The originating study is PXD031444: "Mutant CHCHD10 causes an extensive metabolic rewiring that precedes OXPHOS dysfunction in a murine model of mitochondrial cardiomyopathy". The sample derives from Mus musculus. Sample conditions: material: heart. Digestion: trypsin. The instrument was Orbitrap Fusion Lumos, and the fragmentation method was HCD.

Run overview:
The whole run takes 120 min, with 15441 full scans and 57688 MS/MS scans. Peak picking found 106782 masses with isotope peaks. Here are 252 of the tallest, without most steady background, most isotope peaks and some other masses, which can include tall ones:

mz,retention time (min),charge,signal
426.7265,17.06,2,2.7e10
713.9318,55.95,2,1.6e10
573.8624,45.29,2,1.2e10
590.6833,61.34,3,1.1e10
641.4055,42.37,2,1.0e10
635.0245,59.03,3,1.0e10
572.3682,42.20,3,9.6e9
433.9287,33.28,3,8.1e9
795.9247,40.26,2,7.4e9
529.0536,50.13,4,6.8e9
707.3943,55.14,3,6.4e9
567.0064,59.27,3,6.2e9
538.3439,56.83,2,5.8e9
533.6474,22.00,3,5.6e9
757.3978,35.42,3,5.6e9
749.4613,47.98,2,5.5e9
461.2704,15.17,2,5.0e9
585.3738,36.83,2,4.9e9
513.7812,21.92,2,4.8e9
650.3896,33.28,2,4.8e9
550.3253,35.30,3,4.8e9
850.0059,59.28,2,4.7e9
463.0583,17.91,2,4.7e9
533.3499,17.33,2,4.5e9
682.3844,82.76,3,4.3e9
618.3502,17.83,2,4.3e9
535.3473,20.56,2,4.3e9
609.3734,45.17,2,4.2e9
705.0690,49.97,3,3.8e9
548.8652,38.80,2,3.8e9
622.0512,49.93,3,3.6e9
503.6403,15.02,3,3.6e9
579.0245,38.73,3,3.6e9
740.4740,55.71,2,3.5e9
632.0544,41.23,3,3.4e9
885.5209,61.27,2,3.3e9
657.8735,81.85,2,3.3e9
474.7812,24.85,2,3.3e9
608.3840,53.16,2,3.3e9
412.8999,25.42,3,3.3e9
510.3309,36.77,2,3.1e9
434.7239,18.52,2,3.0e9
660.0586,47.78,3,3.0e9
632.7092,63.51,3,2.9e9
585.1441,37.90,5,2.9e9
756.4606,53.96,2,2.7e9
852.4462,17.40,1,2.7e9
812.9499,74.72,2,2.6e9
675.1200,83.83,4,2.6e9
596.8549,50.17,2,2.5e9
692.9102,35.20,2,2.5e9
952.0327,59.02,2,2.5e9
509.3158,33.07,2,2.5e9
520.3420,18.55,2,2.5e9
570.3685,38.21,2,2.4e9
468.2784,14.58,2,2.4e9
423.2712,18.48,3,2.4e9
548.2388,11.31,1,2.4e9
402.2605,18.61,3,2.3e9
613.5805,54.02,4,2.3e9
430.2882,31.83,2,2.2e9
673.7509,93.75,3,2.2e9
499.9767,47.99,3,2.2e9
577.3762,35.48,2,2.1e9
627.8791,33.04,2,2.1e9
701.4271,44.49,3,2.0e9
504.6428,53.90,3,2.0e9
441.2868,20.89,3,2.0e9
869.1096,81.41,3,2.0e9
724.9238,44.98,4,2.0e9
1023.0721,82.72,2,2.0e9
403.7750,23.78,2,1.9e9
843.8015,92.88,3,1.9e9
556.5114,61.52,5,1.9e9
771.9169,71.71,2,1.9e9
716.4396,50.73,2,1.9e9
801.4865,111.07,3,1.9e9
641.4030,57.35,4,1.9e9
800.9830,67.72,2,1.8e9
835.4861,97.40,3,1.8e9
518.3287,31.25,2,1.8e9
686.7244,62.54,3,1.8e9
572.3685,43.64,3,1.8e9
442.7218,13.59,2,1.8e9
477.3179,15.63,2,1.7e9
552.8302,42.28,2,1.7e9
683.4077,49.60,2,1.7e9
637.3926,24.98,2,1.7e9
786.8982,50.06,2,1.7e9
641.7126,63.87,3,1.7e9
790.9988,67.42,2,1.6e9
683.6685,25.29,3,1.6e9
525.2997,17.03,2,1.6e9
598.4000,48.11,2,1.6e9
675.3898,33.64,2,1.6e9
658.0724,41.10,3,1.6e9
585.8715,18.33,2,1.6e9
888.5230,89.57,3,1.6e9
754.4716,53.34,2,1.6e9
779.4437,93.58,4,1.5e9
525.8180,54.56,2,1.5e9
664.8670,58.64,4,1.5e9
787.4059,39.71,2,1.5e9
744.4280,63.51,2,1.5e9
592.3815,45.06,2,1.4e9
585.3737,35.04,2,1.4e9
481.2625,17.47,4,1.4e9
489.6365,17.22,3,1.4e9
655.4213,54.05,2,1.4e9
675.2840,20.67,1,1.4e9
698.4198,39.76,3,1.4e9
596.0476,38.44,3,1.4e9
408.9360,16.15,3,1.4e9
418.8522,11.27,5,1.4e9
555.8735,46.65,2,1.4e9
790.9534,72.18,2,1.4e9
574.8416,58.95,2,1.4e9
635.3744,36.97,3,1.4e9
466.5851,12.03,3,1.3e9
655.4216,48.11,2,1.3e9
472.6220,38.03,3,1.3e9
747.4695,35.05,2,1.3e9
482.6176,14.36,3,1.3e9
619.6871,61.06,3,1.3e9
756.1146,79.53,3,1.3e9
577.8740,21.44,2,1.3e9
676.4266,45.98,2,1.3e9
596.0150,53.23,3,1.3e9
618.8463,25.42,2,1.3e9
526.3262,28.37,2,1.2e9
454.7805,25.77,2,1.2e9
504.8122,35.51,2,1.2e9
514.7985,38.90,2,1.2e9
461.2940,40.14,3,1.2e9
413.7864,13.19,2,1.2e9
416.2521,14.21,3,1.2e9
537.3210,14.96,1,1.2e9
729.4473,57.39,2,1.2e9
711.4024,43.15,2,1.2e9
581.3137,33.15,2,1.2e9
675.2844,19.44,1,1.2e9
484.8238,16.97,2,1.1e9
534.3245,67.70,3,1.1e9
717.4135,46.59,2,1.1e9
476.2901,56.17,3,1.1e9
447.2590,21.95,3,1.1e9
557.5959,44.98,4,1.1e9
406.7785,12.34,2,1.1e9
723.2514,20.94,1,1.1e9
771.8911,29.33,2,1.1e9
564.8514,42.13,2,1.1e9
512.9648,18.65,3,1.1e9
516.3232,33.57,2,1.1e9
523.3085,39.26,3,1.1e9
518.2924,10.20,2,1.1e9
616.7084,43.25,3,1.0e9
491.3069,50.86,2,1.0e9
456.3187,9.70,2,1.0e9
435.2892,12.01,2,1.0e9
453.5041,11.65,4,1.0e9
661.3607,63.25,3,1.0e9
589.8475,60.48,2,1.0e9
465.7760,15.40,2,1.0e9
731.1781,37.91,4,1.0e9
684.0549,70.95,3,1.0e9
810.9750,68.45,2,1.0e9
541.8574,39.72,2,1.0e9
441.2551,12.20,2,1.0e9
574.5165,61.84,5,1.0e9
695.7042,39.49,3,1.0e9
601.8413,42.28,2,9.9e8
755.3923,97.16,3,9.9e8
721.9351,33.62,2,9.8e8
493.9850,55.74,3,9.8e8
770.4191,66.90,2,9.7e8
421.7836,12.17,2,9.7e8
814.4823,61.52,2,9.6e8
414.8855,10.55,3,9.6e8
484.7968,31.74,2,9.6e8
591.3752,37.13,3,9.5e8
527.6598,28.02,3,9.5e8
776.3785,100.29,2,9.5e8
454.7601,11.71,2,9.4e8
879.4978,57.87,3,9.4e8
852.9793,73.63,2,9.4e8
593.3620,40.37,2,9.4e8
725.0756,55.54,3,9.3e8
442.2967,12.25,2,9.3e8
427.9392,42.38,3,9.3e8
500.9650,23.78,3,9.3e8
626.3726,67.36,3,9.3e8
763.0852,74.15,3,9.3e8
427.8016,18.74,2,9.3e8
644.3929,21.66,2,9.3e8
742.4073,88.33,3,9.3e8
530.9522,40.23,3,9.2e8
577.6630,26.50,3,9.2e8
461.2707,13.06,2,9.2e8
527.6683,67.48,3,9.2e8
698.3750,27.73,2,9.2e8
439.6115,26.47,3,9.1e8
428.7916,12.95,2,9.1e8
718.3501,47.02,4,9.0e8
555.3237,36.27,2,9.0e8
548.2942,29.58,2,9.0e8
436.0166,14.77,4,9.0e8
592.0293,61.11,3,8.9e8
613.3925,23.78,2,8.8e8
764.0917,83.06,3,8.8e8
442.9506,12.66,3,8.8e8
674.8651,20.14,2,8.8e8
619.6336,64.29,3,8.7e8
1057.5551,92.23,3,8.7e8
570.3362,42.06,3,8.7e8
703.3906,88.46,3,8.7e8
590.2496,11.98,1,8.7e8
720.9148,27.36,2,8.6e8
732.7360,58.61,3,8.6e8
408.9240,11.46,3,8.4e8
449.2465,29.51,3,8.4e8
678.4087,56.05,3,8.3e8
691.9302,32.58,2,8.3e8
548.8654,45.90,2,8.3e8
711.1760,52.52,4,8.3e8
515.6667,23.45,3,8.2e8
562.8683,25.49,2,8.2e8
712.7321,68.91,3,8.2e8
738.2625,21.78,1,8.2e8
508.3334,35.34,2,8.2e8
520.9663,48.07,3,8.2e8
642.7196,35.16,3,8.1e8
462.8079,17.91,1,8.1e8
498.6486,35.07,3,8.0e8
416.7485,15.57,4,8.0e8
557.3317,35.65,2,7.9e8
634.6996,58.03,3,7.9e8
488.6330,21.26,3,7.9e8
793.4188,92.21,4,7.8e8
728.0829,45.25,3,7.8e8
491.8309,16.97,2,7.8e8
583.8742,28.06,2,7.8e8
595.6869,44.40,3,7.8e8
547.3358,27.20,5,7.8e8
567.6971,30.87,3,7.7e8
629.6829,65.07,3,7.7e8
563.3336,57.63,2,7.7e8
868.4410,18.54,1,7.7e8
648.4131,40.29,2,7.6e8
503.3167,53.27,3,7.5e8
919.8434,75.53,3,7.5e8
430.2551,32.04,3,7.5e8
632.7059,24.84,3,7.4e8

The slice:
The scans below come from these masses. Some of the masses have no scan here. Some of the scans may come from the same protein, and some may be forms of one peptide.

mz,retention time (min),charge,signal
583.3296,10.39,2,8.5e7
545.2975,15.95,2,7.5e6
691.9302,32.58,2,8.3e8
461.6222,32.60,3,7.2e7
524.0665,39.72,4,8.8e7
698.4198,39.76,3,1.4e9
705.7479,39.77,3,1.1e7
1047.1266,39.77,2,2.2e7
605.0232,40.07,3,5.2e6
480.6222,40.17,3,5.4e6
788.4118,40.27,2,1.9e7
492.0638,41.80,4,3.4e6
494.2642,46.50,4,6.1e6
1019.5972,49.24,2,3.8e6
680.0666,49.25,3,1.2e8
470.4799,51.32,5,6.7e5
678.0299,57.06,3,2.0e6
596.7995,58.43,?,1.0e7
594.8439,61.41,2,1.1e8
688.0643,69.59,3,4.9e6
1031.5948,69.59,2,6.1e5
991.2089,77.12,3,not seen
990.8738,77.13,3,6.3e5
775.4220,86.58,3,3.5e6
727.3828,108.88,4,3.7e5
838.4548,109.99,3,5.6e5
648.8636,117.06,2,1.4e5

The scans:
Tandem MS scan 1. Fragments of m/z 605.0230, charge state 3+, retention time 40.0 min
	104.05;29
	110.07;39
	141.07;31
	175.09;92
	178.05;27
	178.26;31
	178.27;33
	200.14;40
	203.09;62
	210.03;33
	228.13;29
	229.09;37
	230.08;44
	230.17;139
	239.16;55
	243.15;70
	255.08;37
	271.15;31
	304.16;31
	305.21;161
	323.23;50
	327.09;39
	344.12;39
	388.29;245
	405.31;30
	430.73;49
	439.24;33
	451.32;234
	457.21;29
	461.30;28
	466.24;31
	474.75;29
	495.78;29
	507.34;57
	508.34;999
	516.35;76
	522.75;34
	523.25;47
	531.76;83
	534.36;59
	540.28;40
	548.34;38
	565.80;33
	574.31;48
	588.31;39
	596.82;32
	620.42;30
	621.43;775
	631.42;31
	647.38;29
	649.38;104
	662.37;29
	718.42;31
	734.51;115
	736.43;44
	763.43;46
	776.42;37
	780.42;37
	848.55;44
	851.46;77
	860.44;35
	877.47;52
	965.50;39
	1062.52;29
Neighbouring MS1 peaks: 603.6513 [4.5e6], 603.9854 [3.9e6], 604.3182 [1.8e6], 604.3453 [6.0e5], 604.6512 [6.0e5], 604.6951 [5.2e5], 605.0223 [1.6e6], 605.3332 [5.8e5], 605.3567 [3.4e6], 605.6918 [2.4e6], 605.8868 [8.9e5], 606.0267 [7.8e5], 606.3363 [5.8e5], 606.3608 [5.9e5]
Assignments: 451.32 [y1+ +K[TMTpro]], 508.34 [y2+ +G], 621.43 [y3+ +L], 734.51 [y4+ +L], 848.55 [y5+ +N], 203.09 [b2+ +AM], 736.43 [b4+ +TK[TMTpro]], 851.46 [b5+ +D], 965.50 [b6+ +N], 540.28 [b7++ +N], 596.82 [b8++ +L], 718.42 [b4-H2O+], 1062.52 [b7-NH3+], 531.76 [b7-NH3++], 588.31 [b8-NH3++], 175.09 [a2+], 200.14 [NL-CO internal], 228.13 [NL internal], 229.09 [NN internal], 230.08 [DN internal], 344.12 [DNN internal], 457.21 [DNNL internal], 516.35 [TK[TMTpro]-H2O internal], 534.36 [TK[TMTpro] internal], 548.34 [K[TMTpro]D internal], 649.38 [TK[TMTpro]D internal], 763.43 [TK[TMTpro]DN internal], 776.42 [K[TMTpro]DNN internal], 780.42 [MTK[TMTpro]D internal], 104.05 [imm M], 305.21 [tag ion]
Candidate: AMTK[TMTpro]DNNLLGK[TMTpro]
Certainty: 99%
Protein: Heat shock cognate 71 kDa protein (Hspa8, P63017) (or a close relative)

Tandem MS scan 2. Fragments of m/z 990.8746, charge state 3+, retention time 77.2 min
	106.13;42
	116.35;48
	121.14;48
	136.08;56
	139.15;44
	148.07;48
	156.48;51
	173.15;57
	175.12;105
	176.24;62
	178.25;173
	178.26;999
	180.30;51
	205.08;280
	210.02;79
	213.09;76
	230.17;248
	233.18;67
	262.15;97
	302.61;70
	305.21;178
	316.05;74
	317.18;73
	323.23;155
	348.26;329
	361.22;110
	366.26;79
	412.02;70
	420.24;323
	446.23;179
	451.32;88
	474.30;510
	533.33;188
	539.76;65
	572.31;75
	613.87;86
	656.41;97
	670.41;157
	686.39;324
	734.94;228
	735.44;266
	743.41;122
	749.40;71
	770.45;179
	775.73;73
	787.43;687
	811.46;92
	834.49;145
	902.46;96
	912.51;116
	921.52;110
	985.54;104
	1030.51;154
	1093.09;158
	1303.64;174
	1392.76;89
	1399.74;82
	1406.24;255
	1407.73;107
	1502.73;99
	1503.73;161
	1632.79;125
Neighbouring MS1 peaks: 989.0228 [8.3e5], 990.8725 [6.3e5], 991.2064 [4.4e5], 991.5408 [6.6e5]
Assignments: 175.12 [y1+ +R], 262.15 [y2+ +S], 361.22 [y3+ +V], 474.30 [y4+ +I], 686.39 [y6+ +PD], 787.43 [y7+ +T], 902.46 [y8+ +D], 1030.51 [y9+ +Q], 1303.64 [y12+ +SSV], 1502.73 [y14+ +AQ], 420.24 [b1+ +[TMTpro]-D], 533.33 [b2+ +L], 613.87 [b5++ +FNK[TMTpro]], 670.41 [b6++ +L], 734.94 [b7++ +E], 770.45 [b8++ +A], 834.49 [b9++ +Q], 921.52 [b11++ +SS], 572.31 [y5-NH3+], 912.51 [b11-H2O++], 213.09 [PD internal], 305.21 [tag ion], 735.44 [b7++ M+1], 1503.73 [y14+ M+1]
Candidate: [TMTpro]-DLFNK[TMTpro]LEAQSSVQDTPDIVSR
Certainty: 99%
Protein: Phosphofurin acidic cluster sorting protein 2 (Pacs2, Q3V3Q7)

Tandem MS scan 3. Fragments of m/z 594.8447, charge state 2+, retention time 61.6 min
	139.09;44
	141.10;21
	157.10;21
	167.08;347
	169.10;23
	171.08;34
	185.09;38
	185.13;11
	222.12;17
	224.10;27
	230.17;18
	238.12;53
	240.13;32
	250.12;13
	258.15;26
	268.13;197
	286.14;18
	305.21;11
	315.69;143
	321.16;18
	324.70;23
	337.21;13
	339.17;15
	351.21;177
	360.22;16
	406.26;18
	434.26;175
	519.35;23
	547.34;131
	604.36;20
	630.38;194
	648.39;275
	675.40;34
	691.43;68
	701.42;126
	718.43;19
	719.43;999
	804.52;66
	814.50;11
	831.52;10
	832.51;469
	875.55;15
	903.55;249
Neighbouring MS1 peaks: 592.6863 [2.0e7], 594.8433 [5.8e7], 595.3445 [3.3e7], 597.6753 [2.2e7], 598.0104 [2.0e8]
Assignments: none
Candidate: unidentified

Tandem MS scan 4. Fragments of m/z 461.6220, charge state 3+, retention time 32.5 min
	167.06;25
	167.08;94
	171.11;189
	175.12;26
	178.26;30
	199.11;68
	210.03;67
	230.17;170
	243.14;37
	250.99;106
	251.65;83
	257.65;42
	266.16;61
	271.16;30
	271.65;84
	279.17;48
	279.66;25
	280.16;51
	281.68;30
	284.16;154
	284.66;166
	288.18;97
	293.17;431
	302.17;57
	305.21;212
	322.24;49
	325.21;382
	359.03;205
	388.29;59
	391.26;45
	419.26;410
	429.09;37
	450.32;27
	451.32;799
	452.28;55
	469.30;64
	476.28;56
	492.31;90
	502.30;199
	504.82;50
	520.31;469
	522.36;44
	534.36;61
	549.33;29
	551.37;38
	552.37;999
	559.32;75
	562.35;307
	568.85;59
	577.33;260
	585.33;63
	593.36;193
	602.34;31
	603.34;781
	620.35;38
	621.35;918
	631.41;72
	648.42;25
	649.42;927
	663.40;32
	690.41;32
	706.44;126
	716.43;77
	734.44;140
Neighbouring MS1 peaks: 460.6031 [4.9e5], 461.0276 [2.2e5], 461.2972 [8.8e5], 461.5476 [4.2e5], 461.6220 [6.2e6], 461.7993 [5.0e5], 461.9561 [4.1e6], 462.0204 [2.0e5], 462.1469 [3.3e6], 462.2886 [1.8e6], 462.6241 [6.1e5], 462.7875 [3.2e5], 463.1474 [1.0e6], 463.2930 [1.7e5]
Assignments: 451.32 [y1+ +K[TMTpro]], 552.37 [y2+ +T], 649.42 [y3+ +P], 325.21 [y3++], 419.26 [b1+ +[TMTpro]-N], 520.31 [b2+ +T], 621.35 [b3+ +T], 734.44 [b4+ +I], 534.36 [y2-H2O+], 631.41 [y3-H2O+], 502.30 [b2-H2O+], 603.34 [b3-H2O+], 716.43 [b4-H2O+], 391.26 [a1+], 492.31 [a2+], 593.36 [a3+], 706.44 [a4+], 171.11 [PT-CO internal], 199.11 [PT internal], 305.21 [tag ion]
Candidate: [TMTpro]-NTTIPTK[TMTpro]
Certainty: 99%
Protein: Heat shock cognate 71 kDa protein (Hspa8, P63017) (or a close relative)

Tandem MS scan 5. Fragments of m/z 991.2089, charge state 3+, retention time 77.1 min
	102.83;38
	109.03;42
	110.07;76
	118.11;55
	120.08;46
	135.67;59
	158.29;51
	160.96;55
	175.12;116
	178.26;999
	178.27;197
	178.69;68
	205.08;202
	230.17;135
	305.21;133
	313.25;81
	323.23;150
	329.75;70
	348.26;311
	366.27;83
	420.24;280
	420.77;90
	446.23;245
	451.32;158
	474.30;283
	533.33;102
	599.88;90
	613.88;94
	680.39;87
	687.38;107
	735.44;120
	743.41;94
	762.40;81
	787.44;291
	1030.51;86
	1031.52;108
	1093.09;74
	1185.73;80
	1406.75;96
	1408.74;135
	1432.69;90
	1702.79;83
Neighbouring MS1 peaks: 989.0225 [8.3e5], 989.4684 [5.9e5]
Assignments: 175.12 [y1+ +R], 474.30 [y4+ +IVS], 787.44 [y7+ +TPD], 1030.51 [y9+ +QD], 420.24 [b1+ +[TMTpro]-D], 533.33 [b2+ +L], 680.39 [b3+ +F], 613.88 [b5++ +NK[TMTpro]], 120.08 [imm F], 305.21 [tag ion], 1031.52 [y9+ M+1]
Candidate: [TMTpro]-DLFNK[TMTpro]LEAQSSVQDTPDIVSR via the M+1 peak
Certainty: 80%
Other contenders: [TMTpro]-DLFNK[TMTpro]LEAQ[Deamidated]SSVQDTPDIVSR 5%
Protein: Phosphofurin acidic cluster sorting protein 2 (Pacs2, Q3V3Q7)

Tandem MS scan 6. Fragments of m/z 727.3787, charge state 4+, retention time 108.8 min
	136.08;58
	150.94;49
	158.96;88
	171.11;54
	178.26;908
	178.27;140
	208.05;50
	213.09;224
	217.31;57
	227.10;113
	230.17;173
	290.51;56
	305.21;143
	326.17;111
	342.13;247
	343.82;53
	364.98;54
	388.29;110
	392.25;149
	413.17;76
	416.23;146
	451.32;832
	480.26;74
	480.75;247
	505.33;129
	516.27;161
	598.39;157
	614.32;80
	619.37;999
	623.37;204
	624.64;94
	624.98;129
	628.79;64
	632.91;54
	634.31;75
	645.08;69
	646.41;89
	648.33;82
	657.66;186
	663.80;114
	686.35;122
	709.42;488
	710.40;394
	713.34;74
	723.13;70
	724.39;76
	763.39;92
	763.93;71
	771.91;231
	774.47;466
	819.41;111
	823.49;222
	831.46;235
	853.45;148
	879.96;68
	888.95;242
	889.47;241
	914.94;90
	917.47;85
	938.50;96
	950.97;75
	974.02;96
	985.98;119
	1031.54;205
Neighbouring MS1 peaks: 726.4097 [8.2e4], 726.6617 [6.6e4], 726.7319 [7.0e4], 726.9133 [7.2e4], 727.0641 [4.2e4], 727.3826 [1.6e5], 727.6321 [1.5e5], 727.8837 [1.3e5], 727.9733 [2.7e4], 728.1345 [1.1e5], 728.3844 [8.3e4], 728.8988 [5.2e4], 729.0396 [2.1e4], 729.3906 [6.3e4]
Assignments: none
Candidate: unidentified

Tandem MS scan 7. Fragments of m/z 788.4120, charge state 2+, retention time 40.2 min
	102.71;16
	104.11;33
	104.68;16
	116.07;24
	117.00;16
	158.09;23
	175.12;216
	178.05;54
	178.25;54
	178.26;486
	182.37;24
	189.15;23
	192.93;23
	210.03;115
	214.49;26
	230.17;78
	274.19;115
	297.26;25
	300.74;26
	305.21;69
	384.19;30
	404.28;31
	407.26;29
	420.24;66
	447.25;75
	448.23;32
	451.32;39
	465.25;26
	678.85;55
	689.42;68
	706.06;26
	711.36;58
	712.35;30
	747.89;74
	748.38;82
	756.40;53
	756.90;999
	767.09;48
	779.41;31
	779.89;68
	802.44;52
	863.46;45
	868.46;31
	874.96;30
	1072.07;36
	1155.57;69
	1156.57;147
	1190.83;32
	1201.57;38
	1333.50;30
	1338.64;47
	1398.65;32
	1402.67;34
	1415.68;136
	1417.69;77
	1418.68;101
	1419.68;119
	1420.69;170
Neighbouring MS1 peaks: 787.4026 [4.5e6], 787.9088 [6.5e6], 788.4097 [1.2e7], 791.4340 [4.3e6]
Assignments: none
Candidate: none found

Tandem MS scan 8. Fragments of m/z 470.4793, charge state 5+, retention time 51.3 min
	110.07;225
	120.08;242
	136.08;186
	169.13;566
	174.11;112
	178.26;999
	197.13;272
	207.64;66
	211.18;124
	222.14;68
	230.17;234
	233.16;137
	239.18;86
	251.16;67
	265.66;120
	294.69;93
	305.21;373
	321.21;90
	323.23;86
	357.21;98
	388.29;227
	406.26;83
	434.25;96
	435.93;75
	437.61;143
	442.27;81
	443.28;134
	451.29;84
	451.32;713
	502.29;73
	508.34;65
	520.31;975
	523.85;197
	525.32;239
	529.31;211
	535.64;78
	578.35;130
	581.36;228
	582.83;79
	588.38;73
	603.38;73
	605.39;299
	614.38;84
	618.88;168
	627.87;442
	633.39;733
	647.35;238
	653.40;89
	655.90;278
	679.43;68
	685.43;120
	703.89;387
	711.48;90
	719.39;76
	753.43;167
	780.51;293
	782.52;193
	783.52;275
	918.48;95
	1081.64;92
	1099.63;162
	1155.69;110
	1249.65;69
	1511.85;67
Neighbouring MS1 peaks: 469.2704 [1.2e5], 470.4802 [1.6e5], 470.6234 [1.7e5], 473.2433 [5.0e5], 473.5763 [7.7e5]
Assignments: 451.32 [y1+ +K[TMTpro]], 588.38 [y2+ +H], 294.69 [y2++], 685.43 [y3+ +P], 525.32 [y6++ +ARH], 582.83 [y7++ +D], 647.35 [y8++ +E], 703.89 [y9++ +I], 753.43 [y10++ +V], 406.26 [b1+ +[TMTpro]-T], 520.31 [b2+ +N], 633.39 [b3+ +I], 502.29 [b2-H2O+], 605.39 [a3+], 110.07 [imm H], 305.21 [tag ion]
Candidate: [TMTpro]-TNIIPVIEDARHPHK[TMTpro]
Certainty: 99%
Protein: rRNA 2'-O-methyltransferase fibrillarin (Fbl, P35550)

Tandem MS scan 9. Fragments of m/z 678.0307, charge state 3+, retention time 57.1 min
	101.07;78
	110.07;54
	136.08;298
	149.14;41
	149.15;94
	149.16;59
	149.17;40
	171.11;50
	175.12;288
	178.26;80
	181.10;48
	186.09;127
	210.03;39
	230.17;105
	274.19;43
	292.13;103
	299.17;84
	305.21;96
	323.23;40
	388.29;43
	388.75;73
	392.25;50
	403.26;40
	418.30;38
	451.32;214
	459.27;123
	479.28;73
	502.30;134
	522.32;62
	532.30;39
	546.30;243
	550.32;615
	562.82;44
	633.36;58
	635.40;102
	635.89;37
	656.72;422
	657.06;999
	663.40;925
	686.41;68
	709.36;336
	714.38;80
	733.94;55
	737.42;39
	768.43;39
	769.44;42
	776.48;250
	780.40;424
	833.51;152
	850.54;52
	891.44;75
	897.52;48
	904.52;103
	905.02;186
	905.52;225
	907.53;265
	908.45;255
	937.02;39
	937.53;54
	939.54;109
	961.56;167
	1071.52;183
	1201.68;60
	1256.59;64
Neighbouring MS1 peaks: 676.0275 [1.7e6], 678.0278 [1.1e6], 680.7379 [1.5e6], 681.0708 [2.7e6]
Assignments: 175.12 [y1+ +R], 274.19 [y2+ +V], 459.27 [y4+ +GQ], 546.30 [y5+ +S], 709.36 [y6+ +Y], 780.40 [y7+ +A], 908.45 [y8+ +Q], 1071.52 [y9+ +Y], 1256.59 [y11+ +GQ], 392.25 [b1+ +[TMTpro]-S], 479.28 [b2+ +S], 550.32 [b3+ +A], 663.40 [b4+ +I], 776.48 [b5+ +L], 833.51 [b6+ +G], 961.56 [b7+ +Q], 891.44 [y8-NH3+], 532.30 [b3-H2O+], 522.32 [a3+], 635.40 [a4+], 171.11 [LG internal], 186.09 [GQ internal], 292.13 [QY internal], 299.17 [LGQ internal], 101.07 [imm Q], 136.08 [imm Y], 305.21 [tag ion]
Candidate: [TMTpro]-SSAILGQYQAYSGQVR
Certainty: 99%
Protein: GDH/6PGL endoplasmic bifunctional protein (H6pd, Q8CFX1)

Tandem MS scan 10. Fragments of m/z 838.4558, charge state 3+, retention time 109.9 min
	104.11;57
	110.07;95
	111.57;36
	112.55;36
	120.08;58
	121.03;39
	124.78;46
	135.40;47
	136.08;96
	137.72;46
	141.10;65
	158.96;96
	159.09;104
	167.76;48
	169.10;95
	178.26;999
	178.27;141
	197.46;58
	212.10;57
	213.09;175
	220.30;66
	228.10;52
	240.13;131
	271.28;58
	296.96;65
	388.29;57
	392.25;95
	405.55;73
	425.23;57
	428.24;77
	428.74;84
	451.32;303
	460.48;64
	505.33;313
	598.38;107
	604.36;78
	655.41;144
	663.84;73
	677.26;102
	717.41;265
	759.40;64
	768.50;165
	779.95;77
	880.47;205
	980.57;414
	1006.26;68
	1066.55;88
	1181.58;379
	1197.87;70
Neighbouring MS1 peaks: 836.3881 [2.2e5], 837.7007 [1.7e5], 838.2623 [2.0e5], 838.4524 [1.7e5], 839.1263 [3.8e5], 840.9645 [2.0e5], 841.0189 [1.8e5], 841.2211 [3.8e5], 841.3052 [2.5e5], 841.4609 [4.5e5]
Assignments: 451.32 [y1+ +K[TMTpro]], 598.38 [y2+ +F], 655.41 [y3+ +G], 768.50 [y4+ +L], 980.57 [y6+ +PD], 392.25 [b1+ +[TMTpro]-S], 505.33 [b2+ +I], 717.41 [b4+ +PD], 880.47 [b5+ +Y], 1066.55 [b6+ +W], 1181.58 [b7+ +D], 141.10 [PA-CO internal], 169.10 [PA internal], 213.09 [PD internal], 240.13 [PAA internal], 677.26 [PDYWD internal], 120.08 [imm F], 136.08 [imm Y], 159.09 [imm W]
Candidate: [TMTpro]-SIPDYWDPAALPDLGFK[TMTpro]
Certainty: 99%
Protein: Protein mono-ADP-ribosyltransferase PARP12 (Parp12, Q8BZ20)

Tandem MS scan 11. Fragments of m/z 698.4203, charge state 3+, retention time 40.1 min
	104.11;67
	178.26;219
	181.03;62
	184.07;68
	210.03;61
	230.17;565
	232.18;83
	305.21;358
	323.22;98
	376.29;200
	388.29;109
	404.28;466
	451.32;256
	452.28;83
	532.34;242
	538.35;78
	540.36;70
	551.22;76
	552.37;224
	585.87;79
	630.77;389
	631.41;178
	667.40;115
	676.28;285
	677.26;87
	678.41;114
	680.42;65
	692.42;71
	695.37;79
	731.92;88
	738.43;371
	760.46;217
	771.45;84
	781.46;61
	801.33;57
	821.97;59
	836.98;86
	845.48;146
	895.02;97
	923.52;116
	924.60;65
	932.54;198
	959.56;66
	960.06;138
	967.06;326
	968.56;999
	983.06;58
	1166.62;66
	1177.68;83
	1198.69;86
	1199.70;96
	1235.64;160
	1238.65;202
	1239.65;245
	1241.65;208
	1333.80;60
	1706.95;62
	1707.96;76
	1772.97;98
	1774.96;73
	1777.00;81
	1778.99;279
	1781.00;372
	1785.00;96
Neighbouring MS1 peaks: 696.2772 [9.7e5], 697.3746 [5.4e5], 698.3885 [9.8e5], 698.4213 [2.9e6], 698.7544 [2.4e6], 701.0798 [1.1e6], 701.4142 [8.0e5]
Assignments: 451.32 [y1+ +K[TMTpro]], 552.37 [y2+ +T], 738.43 [y4+ +GE], 585.87 [y5++ +K[TMTpro]], 1333.80 [y6+ +Y], 667.40 [y6++], 731.92 [y7++ +E], 781.46 [y8++ +V], 845.48 [y9++ +Q], 404.28 [b1+ +[TMTpro]-V], 532.34 [b2+ +Q], 631.41 [b3+ +V], 760.46 [b4+ +E], 923.52 [b5+ +Y], 678.41 [b6++ +K[TMTpro]], 771.45 [b8++ +GE], 821.97 [b9++ +T], 836.98 [y9-NH3++], 376.29 [a1+], 692.42 [p-H2O+++], 305.21 [tag ion]
Candidate: [TMTpro]-VQVEYK[TMTpro]GETK[TMTpro]
Certainty: 99%
Protein: Heat shock cognate 71 kDa protein (Hspa8, P63017)

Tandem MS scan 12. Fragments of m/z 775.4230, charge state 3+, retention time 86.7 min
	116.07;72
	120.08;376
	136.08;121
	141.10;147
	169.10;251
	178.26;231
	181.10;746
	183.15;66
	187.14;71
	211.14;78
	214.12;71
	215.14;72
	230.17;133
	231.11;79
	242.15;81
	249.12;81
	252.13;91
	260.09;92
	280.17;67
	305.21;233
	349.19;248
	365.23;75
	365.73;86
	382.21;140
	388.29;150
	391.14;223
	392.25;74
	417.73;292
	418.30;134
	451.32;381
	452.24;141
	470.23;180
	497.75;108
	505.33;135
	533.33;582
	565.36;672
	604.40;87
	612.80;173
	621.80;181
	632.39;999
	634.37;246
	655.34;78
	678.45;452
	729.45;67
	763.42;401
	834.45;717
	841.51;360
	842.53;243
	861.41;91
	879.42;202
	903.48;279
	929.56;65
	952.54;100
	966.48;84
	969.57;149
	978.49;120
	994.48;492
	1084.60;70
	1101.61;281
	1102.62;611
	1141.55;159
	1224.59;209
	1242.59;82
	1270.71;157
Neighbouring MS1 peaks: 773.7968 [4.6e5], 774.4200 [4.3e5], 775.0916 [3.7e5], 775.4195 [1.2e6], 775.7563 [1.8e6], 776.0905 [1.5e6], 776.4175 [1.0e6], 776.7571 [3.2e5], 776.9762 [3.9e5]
Assignments: 451.32 [y1+ +K[TMTpro]], 565.36 [y2+ +N], 678.45 [y3+ +L], 841.51 [y4+ +Y], 969.57 [y5+ +Q], 392.25 [b1+ +[TMTpro]-S], 505.33 [b2+ +I], 634.37 [b3+ +E], 763.42 [b4+ +E], 834.45 [b5+ +A], 994.48 [b6+ +C[Carbamidomethyl]], 1141.55 [b7+ +F], 952.54 [y5-NH3+], 1224.59 [b8-H2O+], 966.48 [a6+], 187.14 [TL-CO internal], 215.14 [TL internal], 231.11 [FT-H2O internal], 242.15 [LQ internal], 249.12 [FT internal], 120.08 [imm F], 136.08 [imm Y], 305.21 [tag ion]
Candidate: [TMTpro]-SIEEAC[Carbamidomethyl]FTLQYLNK[TMTpro]
Certainty: 99%
Protein: Microtubule-associated protein 1B (Map1b, P14873)

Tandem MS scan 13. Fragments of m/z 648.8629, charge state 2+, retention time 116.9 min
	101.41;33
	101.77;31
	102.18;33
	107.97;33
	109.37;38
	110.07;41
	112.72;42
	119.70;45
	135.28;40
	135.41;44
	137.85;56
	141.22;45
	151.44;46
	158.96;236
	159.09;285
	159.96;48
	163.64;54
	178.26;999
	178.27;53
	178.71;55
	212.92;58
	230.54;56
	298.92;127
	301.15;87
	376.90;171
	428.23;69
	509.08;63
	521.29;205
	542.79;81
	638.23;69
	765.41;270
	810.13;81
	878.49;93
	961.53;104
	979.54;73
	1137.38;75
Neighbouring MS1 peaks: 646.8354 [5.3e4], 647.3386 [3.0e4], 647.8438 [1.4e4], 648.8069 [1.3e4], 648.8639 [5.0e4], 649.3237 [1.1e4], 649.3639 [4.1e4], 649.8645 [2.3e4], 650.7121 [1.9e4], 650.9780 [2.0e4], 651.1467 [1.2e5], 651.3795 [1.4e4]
Assignments: 521.29 [b2+ +[TMTpro]-SE], 765.41 [b4+ +PF], 878.49 [b5+ +L], 979.54 [b6+ +T], 961.53 [b6-H2O+], 159.09 [imm W]
Candidate: [TMTpro]-SEPFLTWL
Certainty: 95%
Protein: WW domain-containing transcription regulator protein 1 (Wwtr1, Q9EPK5)

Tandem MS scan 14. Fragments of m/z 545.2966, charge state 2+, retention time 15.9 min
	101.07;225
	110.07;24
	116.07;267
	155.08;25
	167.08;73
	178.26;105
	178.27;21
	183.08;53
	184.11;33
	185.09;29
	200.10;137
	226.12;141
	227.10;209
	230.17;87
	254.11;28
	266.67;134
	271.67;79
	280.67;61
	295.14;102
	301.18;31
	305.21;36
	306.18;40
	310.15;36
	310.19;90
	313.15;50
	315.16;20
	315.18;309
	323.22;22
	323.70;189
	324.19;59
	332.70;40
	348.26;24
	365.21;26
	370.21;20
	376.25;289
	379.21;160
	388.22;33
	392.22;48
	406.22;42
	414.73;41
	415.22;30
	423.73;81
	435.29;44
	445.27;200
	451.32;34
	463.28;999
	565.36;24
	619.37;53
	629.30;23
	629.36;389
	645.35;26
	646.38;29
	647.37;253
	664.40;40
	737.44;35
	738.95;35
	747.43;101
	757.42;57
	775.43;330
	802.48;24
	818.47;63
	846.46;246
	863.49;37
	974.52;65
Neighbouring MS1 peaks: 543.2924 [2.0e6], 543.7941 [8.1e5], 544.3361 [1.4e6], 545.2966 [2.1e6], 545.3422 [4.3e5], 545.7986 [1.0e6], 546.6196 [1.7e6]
Assignments: 116.07 [y1+ +P], 376.25 [b1+ +[TMTpro]-A], 463.28 [b2+ +S], 647.37 [b4+ +PS], 775.43 [b5+ +Q], 846.46 [b6+ +A], 974.52 [b7+ +Q], 226.12 [y2-H2O+], 227.10 [y2-NH3+], 445.27 [b2-H2O+], 629.36 [b4-H2O+], 757.42 [b5-H2O+], 348.26 [a1+], 435.29 [a2+], 619.37 [a4+], 747.43 [a5+], 818.47 [a6+], 167.08 [SP-H2O internal], 185.09 [SP internal], 200.10 [QA internal], 295.14 [PSQ-H2O internal], 313.15 [PSQ internal], 101.07 [imm Q], 305.21 [tag ion]
Candidate: [TMTpro]-ASPSQAQP
Certainty: 99%
Protein: a variant or close relative of Synapsin-1 (Syn1, O88935)

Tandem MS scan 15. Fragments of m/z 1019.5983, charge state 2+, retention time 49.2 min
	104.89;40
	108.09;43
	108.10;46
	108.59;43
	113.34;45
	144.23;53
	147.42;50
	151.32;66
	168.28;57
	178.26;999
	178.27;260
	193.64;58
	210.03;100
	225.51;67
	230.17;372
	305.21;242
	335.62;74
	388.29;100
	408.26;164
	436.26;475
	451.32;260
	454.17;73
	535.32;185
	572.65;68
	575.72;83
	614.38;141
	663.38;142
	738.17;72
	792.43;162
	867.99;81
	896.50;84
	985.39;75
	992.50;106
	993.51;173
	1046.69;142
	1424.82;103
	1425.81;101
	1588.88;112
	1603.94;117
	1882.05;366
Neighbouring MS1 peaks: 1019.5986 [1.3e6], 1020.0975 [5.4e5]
Assignments: 451.32 [y1+ +K[TMTpro]], 614.38 [y2+ +Y], 1046.69 [y3+ +K[TMTpro]], 436.26 [b1+ +[TMTpro]-M], 535.32 [b2+ +V], 663.38 [b3+ +Q], 792.43 [b4+ +E], 992.50 [b6+ +AE], 1424.82 [b7+ +K[TMTpro]], 408.26 [a1+], 305.21 [tag ion]
Candidate: [TMTpro]-MVQEAEK[TMTpro]YK[TMTpro]
Certainty: 99%
Protein: Heat shock cognate 71 kDa protein (Hspa8, P63017)

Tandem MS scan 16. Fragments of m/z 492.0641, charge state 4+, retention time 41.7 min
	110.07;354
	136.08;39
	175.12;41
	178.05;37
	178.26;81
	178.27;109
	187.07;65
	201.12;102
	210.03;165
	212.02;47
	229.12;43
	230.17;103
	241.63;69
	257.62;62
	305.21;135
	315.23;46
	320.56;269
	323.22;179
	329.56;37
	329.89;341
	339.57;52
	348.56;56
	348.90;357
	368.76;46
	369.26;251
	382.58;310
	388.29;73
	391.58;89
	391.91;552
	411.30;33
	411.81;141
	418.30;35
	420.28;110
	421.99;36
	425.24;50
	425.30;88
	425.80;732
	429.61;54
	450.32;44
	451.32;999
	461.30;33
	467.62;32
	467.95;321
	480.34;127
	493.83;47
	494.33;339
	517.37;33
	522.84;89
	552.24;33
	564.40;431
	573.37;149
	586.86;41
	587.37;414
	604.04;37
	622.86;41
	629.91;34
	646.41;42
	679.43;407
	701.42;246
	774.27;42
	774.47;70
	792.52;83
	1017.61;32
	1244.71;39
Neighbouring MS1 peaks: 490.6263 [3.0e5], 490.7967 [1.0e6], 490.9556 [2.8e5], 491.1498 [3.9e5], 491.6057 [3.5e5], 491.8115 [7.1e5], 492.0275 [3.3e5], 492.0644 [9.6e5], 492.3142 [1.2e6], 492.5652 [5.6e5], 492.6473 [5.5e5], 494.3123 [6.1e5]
Assignments: 451.32 [y1+ +K[TMTpro]], 564.40 [y2+ +I], 679.43 [y3+ +D], 792.52 [y4+ +I], 369.26 [b1++ +[TMTpro]-K[TMTpro]], 425.80 [b2++ +I], 494.33 [b3++ +H], 329.89 [b3+++], 522.84 [b4++ +G], 348.90 [b4+++], 587.37 [b5++ +E], 391.91 [b5+++], 429.61 [b6+++ +I], 701.42 [b7++ +D], 467.95 [b7+++], 187.07 [GE internal], 201.12 [ID-CO internal], 229.12 [ID internal], 110.07 [imm H], 305.21 [tag ion]
Candidate: [TMTpro]-K[TMTpro]IHGEIDIK[TMTpro]
Certainty: 99%
Protein: Synapsin-1 (Syn1, O88935)

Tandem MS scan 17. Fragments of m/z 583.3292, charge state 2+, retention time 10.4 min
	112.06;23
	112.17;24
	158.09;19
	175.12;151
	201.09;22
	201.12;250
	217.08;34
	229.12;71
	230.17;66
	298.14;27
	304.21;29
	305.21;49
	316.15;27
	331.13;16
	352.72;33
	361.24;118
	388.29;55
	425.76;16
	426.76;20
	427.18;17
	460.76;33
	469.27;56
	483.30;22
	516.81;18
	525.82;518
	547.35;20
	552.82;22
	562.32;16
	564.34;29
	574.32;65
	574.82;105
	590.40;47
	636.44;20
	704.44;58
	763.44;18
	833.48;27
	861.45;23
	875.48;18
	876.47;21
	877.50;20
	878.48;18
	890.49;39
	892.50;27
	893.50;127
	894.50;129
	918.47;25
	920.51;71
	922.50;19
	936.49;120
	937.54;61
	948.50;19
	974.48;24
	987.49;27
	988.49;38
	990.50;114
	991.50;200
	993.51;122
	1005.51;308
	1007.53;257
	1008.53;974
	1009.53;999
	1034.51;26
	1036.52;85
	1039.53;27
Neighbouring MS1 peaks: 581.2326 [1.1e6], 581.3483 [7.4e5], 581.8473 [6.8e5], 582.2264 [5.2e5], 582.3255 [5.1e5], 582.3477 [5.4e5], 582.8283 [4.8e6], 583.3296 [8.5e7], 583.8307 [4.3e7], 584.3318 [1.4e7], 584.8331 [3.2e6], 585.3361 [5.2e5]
Assignments: 175.12 [y1+ +R], 425.76 [y4++ +ENK[TMTpro]], 937.54 [y5+ +S], 469.27 [y5++], 525.82 [y6++ +I], 229.12 [b2+ +DI], 316.15 [b3+ +S], 158.09 [y1-NH3+], 590.40 [y2-NH3+], 704.44 [y3-NH3+], 833.48 [y4-NH3+], 920.51 [y5-NH3+], 460.76 [y5-NH3++], 516.81 [y6-H2O++], 298.14 [b3-H2O+], 427.18 [b4-H2O+], 201.12 [a2+], 574.32 [p-H2O++], 574.82 [p-NH3++], 331.13 [SEN internal], 305.21 [tag ion]
Candidate: DISENK[TMTpro]R
Certainty: 95%
Protein: Heat shock cognate 71 kDa protein (Hspa8, P63017)

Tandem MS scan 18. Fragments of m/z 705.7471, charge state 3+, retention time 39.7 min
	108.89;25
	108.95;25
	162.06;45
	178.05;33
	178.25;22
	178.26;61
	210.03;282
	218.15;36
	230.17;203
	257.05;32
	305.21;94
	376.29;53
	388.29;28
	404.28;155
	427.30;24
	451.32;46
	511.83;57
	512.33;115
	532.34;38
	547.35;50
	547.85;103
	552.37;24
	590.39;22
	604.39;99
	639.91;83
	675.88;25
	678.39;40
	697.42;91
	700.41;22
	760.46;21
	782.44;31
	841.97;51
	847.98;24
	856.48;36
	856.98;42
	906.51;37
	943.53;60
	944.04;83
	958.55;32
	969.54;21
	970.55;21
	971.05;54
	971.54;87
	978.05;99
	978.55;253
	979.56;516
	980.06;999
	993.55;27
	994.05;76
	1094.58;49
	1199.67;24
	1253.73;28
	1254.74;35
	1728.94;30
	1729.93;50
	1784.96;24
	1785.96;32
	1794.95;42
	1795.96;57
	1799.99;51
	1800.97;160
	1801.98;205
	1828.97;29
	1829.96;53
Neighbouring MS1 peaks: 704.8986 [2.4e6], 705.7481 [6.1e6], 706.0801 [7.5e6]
Assignments: none
Candidate: not identified

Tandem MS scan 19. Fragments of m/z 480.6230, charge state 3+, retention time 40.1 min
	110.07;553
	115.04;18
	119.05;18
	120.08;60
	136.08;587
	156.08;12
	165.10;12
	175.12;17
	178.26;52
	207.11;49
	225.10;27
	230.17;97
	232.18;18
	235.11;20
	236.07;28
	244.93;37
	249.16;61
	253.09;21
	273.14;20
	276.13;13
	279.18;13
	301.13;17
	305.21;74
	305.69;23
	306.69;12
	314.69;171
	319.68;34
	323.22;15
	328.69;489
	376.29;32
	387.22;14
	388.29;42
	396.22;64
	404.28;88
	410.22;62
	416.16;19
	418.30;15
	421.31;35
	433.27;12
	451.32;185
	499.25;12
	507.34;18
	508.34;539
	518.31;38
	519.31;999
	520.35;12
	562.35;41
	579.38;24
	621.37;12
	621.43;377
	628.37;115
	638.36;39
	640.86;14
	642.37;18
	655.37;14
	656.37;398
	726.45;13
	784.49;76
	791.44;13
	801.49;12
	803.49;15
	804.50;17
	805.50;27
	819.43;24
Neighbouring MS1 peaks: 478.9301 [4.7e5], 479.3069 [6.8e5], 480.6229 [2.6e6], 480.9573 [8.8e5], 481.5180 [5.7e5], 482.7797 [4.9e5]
Assignments: 451.32 [y1+ +K[TMTpro]], 508.34 [y2+ +G], 621.43 [y3+ +L], 784.49 [y4+ +Y], 404.28 [b1+ +[TMTpro]-V], 519.31 [b2+ +D], 656.37 [b3+ +H], 328.69 [b3++], 819.43 [b4+ +Y], 410.22 [b4++], 638.36 [b3-H2O+], 319.68 [b3-H2O++], 376.29 [a1+], 628.37 [a3+], 791.44 [a4+], 225.10 [DH-CO internal], 253.09 [DH internal], 273.14 [HY-CO internal], 301.13 [HY internal], 416.16 [DHY internal], 110.07 [imm H], 136.08 [imm Y], 305.21 [tag ion]
Candidate: [TMTpro]-VDHYLGK[TMTpro]
Certainty: 99%
Protein: GDH/6PGL endoplasmic bifunctional protein (H6pd, Q8CFX1)

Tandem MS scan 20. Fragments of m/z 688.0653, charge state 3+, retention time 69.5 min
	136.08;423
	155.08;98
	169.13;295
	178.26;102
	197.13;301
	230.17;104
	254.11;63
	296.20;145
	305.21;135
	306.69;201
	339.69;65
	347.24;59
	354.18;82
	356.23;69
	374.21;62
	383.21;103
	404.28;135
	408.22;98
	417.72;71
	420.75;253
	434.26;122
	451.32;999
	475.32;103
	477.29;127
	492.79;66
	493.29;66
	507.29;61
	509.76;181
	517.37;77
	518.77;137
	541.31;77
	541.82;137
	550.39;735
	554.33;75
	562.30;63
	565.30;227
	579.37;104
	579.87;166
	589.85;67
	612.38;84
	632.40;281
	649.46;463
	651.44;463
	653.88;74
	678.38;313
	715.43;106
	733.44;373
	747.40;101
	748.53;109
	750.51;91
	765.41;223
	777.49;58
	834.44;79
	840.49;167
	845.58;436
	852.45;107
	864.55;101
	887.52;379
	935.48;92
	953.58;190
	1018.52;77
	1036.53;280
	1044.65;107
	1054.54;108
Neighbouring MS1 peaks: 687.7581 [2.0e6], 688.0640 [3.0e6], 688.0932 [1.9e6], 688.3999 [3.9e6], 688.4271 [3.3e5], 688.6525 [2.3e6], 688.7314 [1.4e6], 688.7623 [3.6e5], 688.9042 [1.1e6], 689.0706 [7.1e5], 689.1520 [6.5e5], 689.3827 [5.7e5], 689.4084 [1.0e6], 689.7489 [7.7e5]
Assignments: 451.32 [y1+ +K[TMTpro]], 550.39 [y2+ +V], 649.46 [y3+ +V], 748.53 [y4+ +V], 845.58 [y5+ +P], 434.26 [b1+ +[TMTpro]-E], 565.30 [b2+ +M], 678.38 [b3+ +L], 765.41 [b4+ +S], 852.45 [b5+ +S], 1054.54 [b7+ +TT], 747.40 [b4-H2O+], 834.44 [b5-H2O+], 935.48 [b6-H2O+], 1036.53 [b7-H2O+], 169.13 [PV-CO internal], 197.13 [PV internal], 296.20 [PVV internal], 136.08 [imm Y], 305.21 [tag ion]
Candidate: [TMTpro]-EMLSSTTYPVVVK[TMTpro]
Certainty: 99%
Protein: Synapsin-1 (Syn1, O88935)

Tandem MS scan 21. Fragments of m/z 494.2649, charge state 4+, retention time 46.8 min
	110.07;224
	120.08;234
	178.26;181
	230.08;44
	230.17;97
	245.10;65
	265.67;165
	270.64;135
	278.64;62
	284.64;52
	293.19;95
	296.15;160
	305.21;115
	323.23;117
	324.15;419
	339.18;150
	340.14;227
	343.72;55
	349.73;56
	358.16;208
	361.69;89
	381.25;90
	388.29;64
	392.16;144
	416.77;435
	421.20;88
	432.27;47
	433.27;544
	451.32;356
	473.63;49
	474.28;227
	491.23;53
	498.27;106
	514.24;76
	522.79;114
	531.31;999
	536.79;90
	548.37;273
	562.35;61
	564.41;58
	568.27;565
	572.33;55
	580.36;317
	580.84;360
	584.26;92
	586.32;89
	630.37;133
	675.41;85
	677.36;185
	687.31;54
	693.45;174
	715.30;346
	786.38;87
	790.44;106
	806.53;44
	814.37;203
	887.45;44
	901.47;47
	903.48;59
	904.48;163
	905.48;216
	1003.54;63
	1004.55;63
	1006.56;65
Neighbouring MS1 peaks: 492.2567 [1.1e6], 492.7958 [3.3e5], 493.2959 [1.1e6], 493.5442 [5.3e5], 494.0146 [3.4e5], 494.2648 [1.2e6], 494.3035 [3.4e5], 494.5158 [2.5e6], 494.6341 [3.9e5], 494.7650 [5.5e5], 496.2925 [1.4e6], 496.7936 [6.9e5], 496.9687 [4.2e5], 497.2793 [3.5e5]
Assignments: 451.32 [y1+ +K[TMTpro]], 548.37 [y2+ +P], 381.25 [y4++ +GR], 416.77 [y5++ +A], 474.28 [y6++ +D], 531.31 [y7++ +N], 580.84 [y8++ +V], 630.37 [y9++ +V], 324.15 [b2+ +HW], 421.20 [b3+ +P], 568.27 [b4+ +F], 284.64 [b4++], 715.30 [b5+ +M[Oxidation]], 358.16 [b5++], 814.37 [b6+ +V], 522.79 [y7-NH3++], 572.33 [y8-NH3++], 296.15 [a2+], 687.31 [a5+], 786.38 [a6+], 230.08 [ND internal], 392.16 [PFM[Oxidation] internal], 491.23 [PFM[Oxidation]V internal], 110.07 [imm H], 120.08 [imm F], 305.21 [tag ion]
Candidate: HWPFM[Oxidation]VVNDAGRPK[TMTpro]
Certainty: 98%
Protein: Heat shock cognate 71 kDa protein (Hspa8, P63017)

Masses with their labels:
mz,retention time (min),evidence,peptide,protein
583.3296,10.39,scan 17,DISENK[TMTpro]R,Hspa8
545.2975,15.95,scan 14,[TMTpro]-ASPSQAQP,a variant or close relative of Syn1
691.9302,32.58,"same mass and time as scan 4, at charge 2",[TMTpro]-NTTIPTK[TMTpro],Hspa8 (or a close relative)
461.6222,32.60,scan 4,[TMTpro]-NTTIPTK[TMTpro],Hspa8 (or a close relative)
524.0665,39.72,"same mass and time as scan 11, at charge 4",[TMTpro]-VQVEYK[TMTpro]GETK[TMTpro],Hspa8
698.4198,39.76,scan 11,[TMTpro]-VQVEYK[TMTpro]GETK[TMTpro],Hspa8
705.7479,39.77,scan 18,unassigned,-
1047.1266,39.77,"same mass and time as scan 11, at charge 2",[TMTpro]-VQVEYK[TMTpro]GETK[TMTpro],Hspa8
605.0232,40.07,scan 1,AMTK[TMTpro]DNNLLGK[TMTpro],Hspa8 (or a close relative)
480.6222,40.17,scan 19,[TMTpro]-VDHYLGK[TMTpro],H6pd
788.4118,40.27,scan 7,unassigned,-
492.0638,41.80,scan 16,[TMTpro]-K[TMTpro]IHGEIDIK[TMTpro],Syn1
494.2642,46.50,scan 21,HWPFM[Oxidation]VVNDAGRPK[TMTpro],Hspa8
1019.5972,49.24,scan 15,[TMTpro]-MVQEAEK[TMTpro]YK[TMTpro],Hspa8
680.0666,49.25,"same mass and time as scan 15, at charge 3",[TMTpro]-MVQEAEK[TMTpro]YK[TMTpro],Hspa8
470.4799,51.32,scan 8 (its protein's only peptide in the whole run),[TMTpro]-TNIIPVIEDARHPHK[TMTpro],Fbl (rests on one peptide)
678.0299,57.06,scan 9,[TMTpro]-SSAILGQYQAYSGQVR,H6pd
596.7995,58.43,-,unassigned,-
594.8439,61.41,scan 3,unassigned,-
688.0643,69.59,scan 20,[TMTpro]-EMLSSTTYPVVVK[TMTpro],Syn1
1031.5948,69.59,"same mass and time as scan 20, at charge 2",[TMTpro]-EMLSSTTYPVVVK[TMTpro],Syn1
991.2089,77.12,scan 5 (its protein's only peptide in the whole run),[TMTpro]-DLFNK[TMTpro]LEAQSSVQDTPDIVSR via the M+1 peak (uncertain),Pacs2 (rests on one peptide)
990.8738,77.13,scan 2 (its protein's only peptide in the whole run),[TMTpro]-DLFNK[TMTpro]LEAQSSVQDTPDIVSR,Pacs2 (rests on one peptide)
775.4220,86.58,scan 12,[TMTpro]-SIEEAC[Carbamidomethyl]FTLQYLNK[TMTpro],Map1b
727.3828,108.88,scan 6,unassigned,-
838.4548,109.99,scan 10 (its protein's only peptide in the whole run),[TMTpro]-SIPDYWDPAALPDLGFK[TMTpro],Parp12 (rests on one peptide)
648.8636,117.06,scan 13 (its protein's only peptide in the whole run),[TMTpro]-SEPFLTWL,Wwtr1 (rests on one peptide)

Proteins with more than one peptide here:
- Scans 1, 4, 11, 15, 17 and 21: 6 peptides of Heat shock cognate 71 kDa protein (Hspa8, P63017). These scans cover residues 89-112, 252-258, 417-423, 448-458 and 518-526 of its 646 residues. 2 of the peptides could also come from a close relative.
- Scans 9 and 19: 2 peptides of GDH/6PGL endoplasmic bifunctional protein (H6pd, Q8CFX1). These scans cover residues 199-205 and 303-318 of its 789 residues.
- Scans 14, 16 and 20: 3 peptides of Synapsin-1 (Syn1, O88935) or of its close relatives.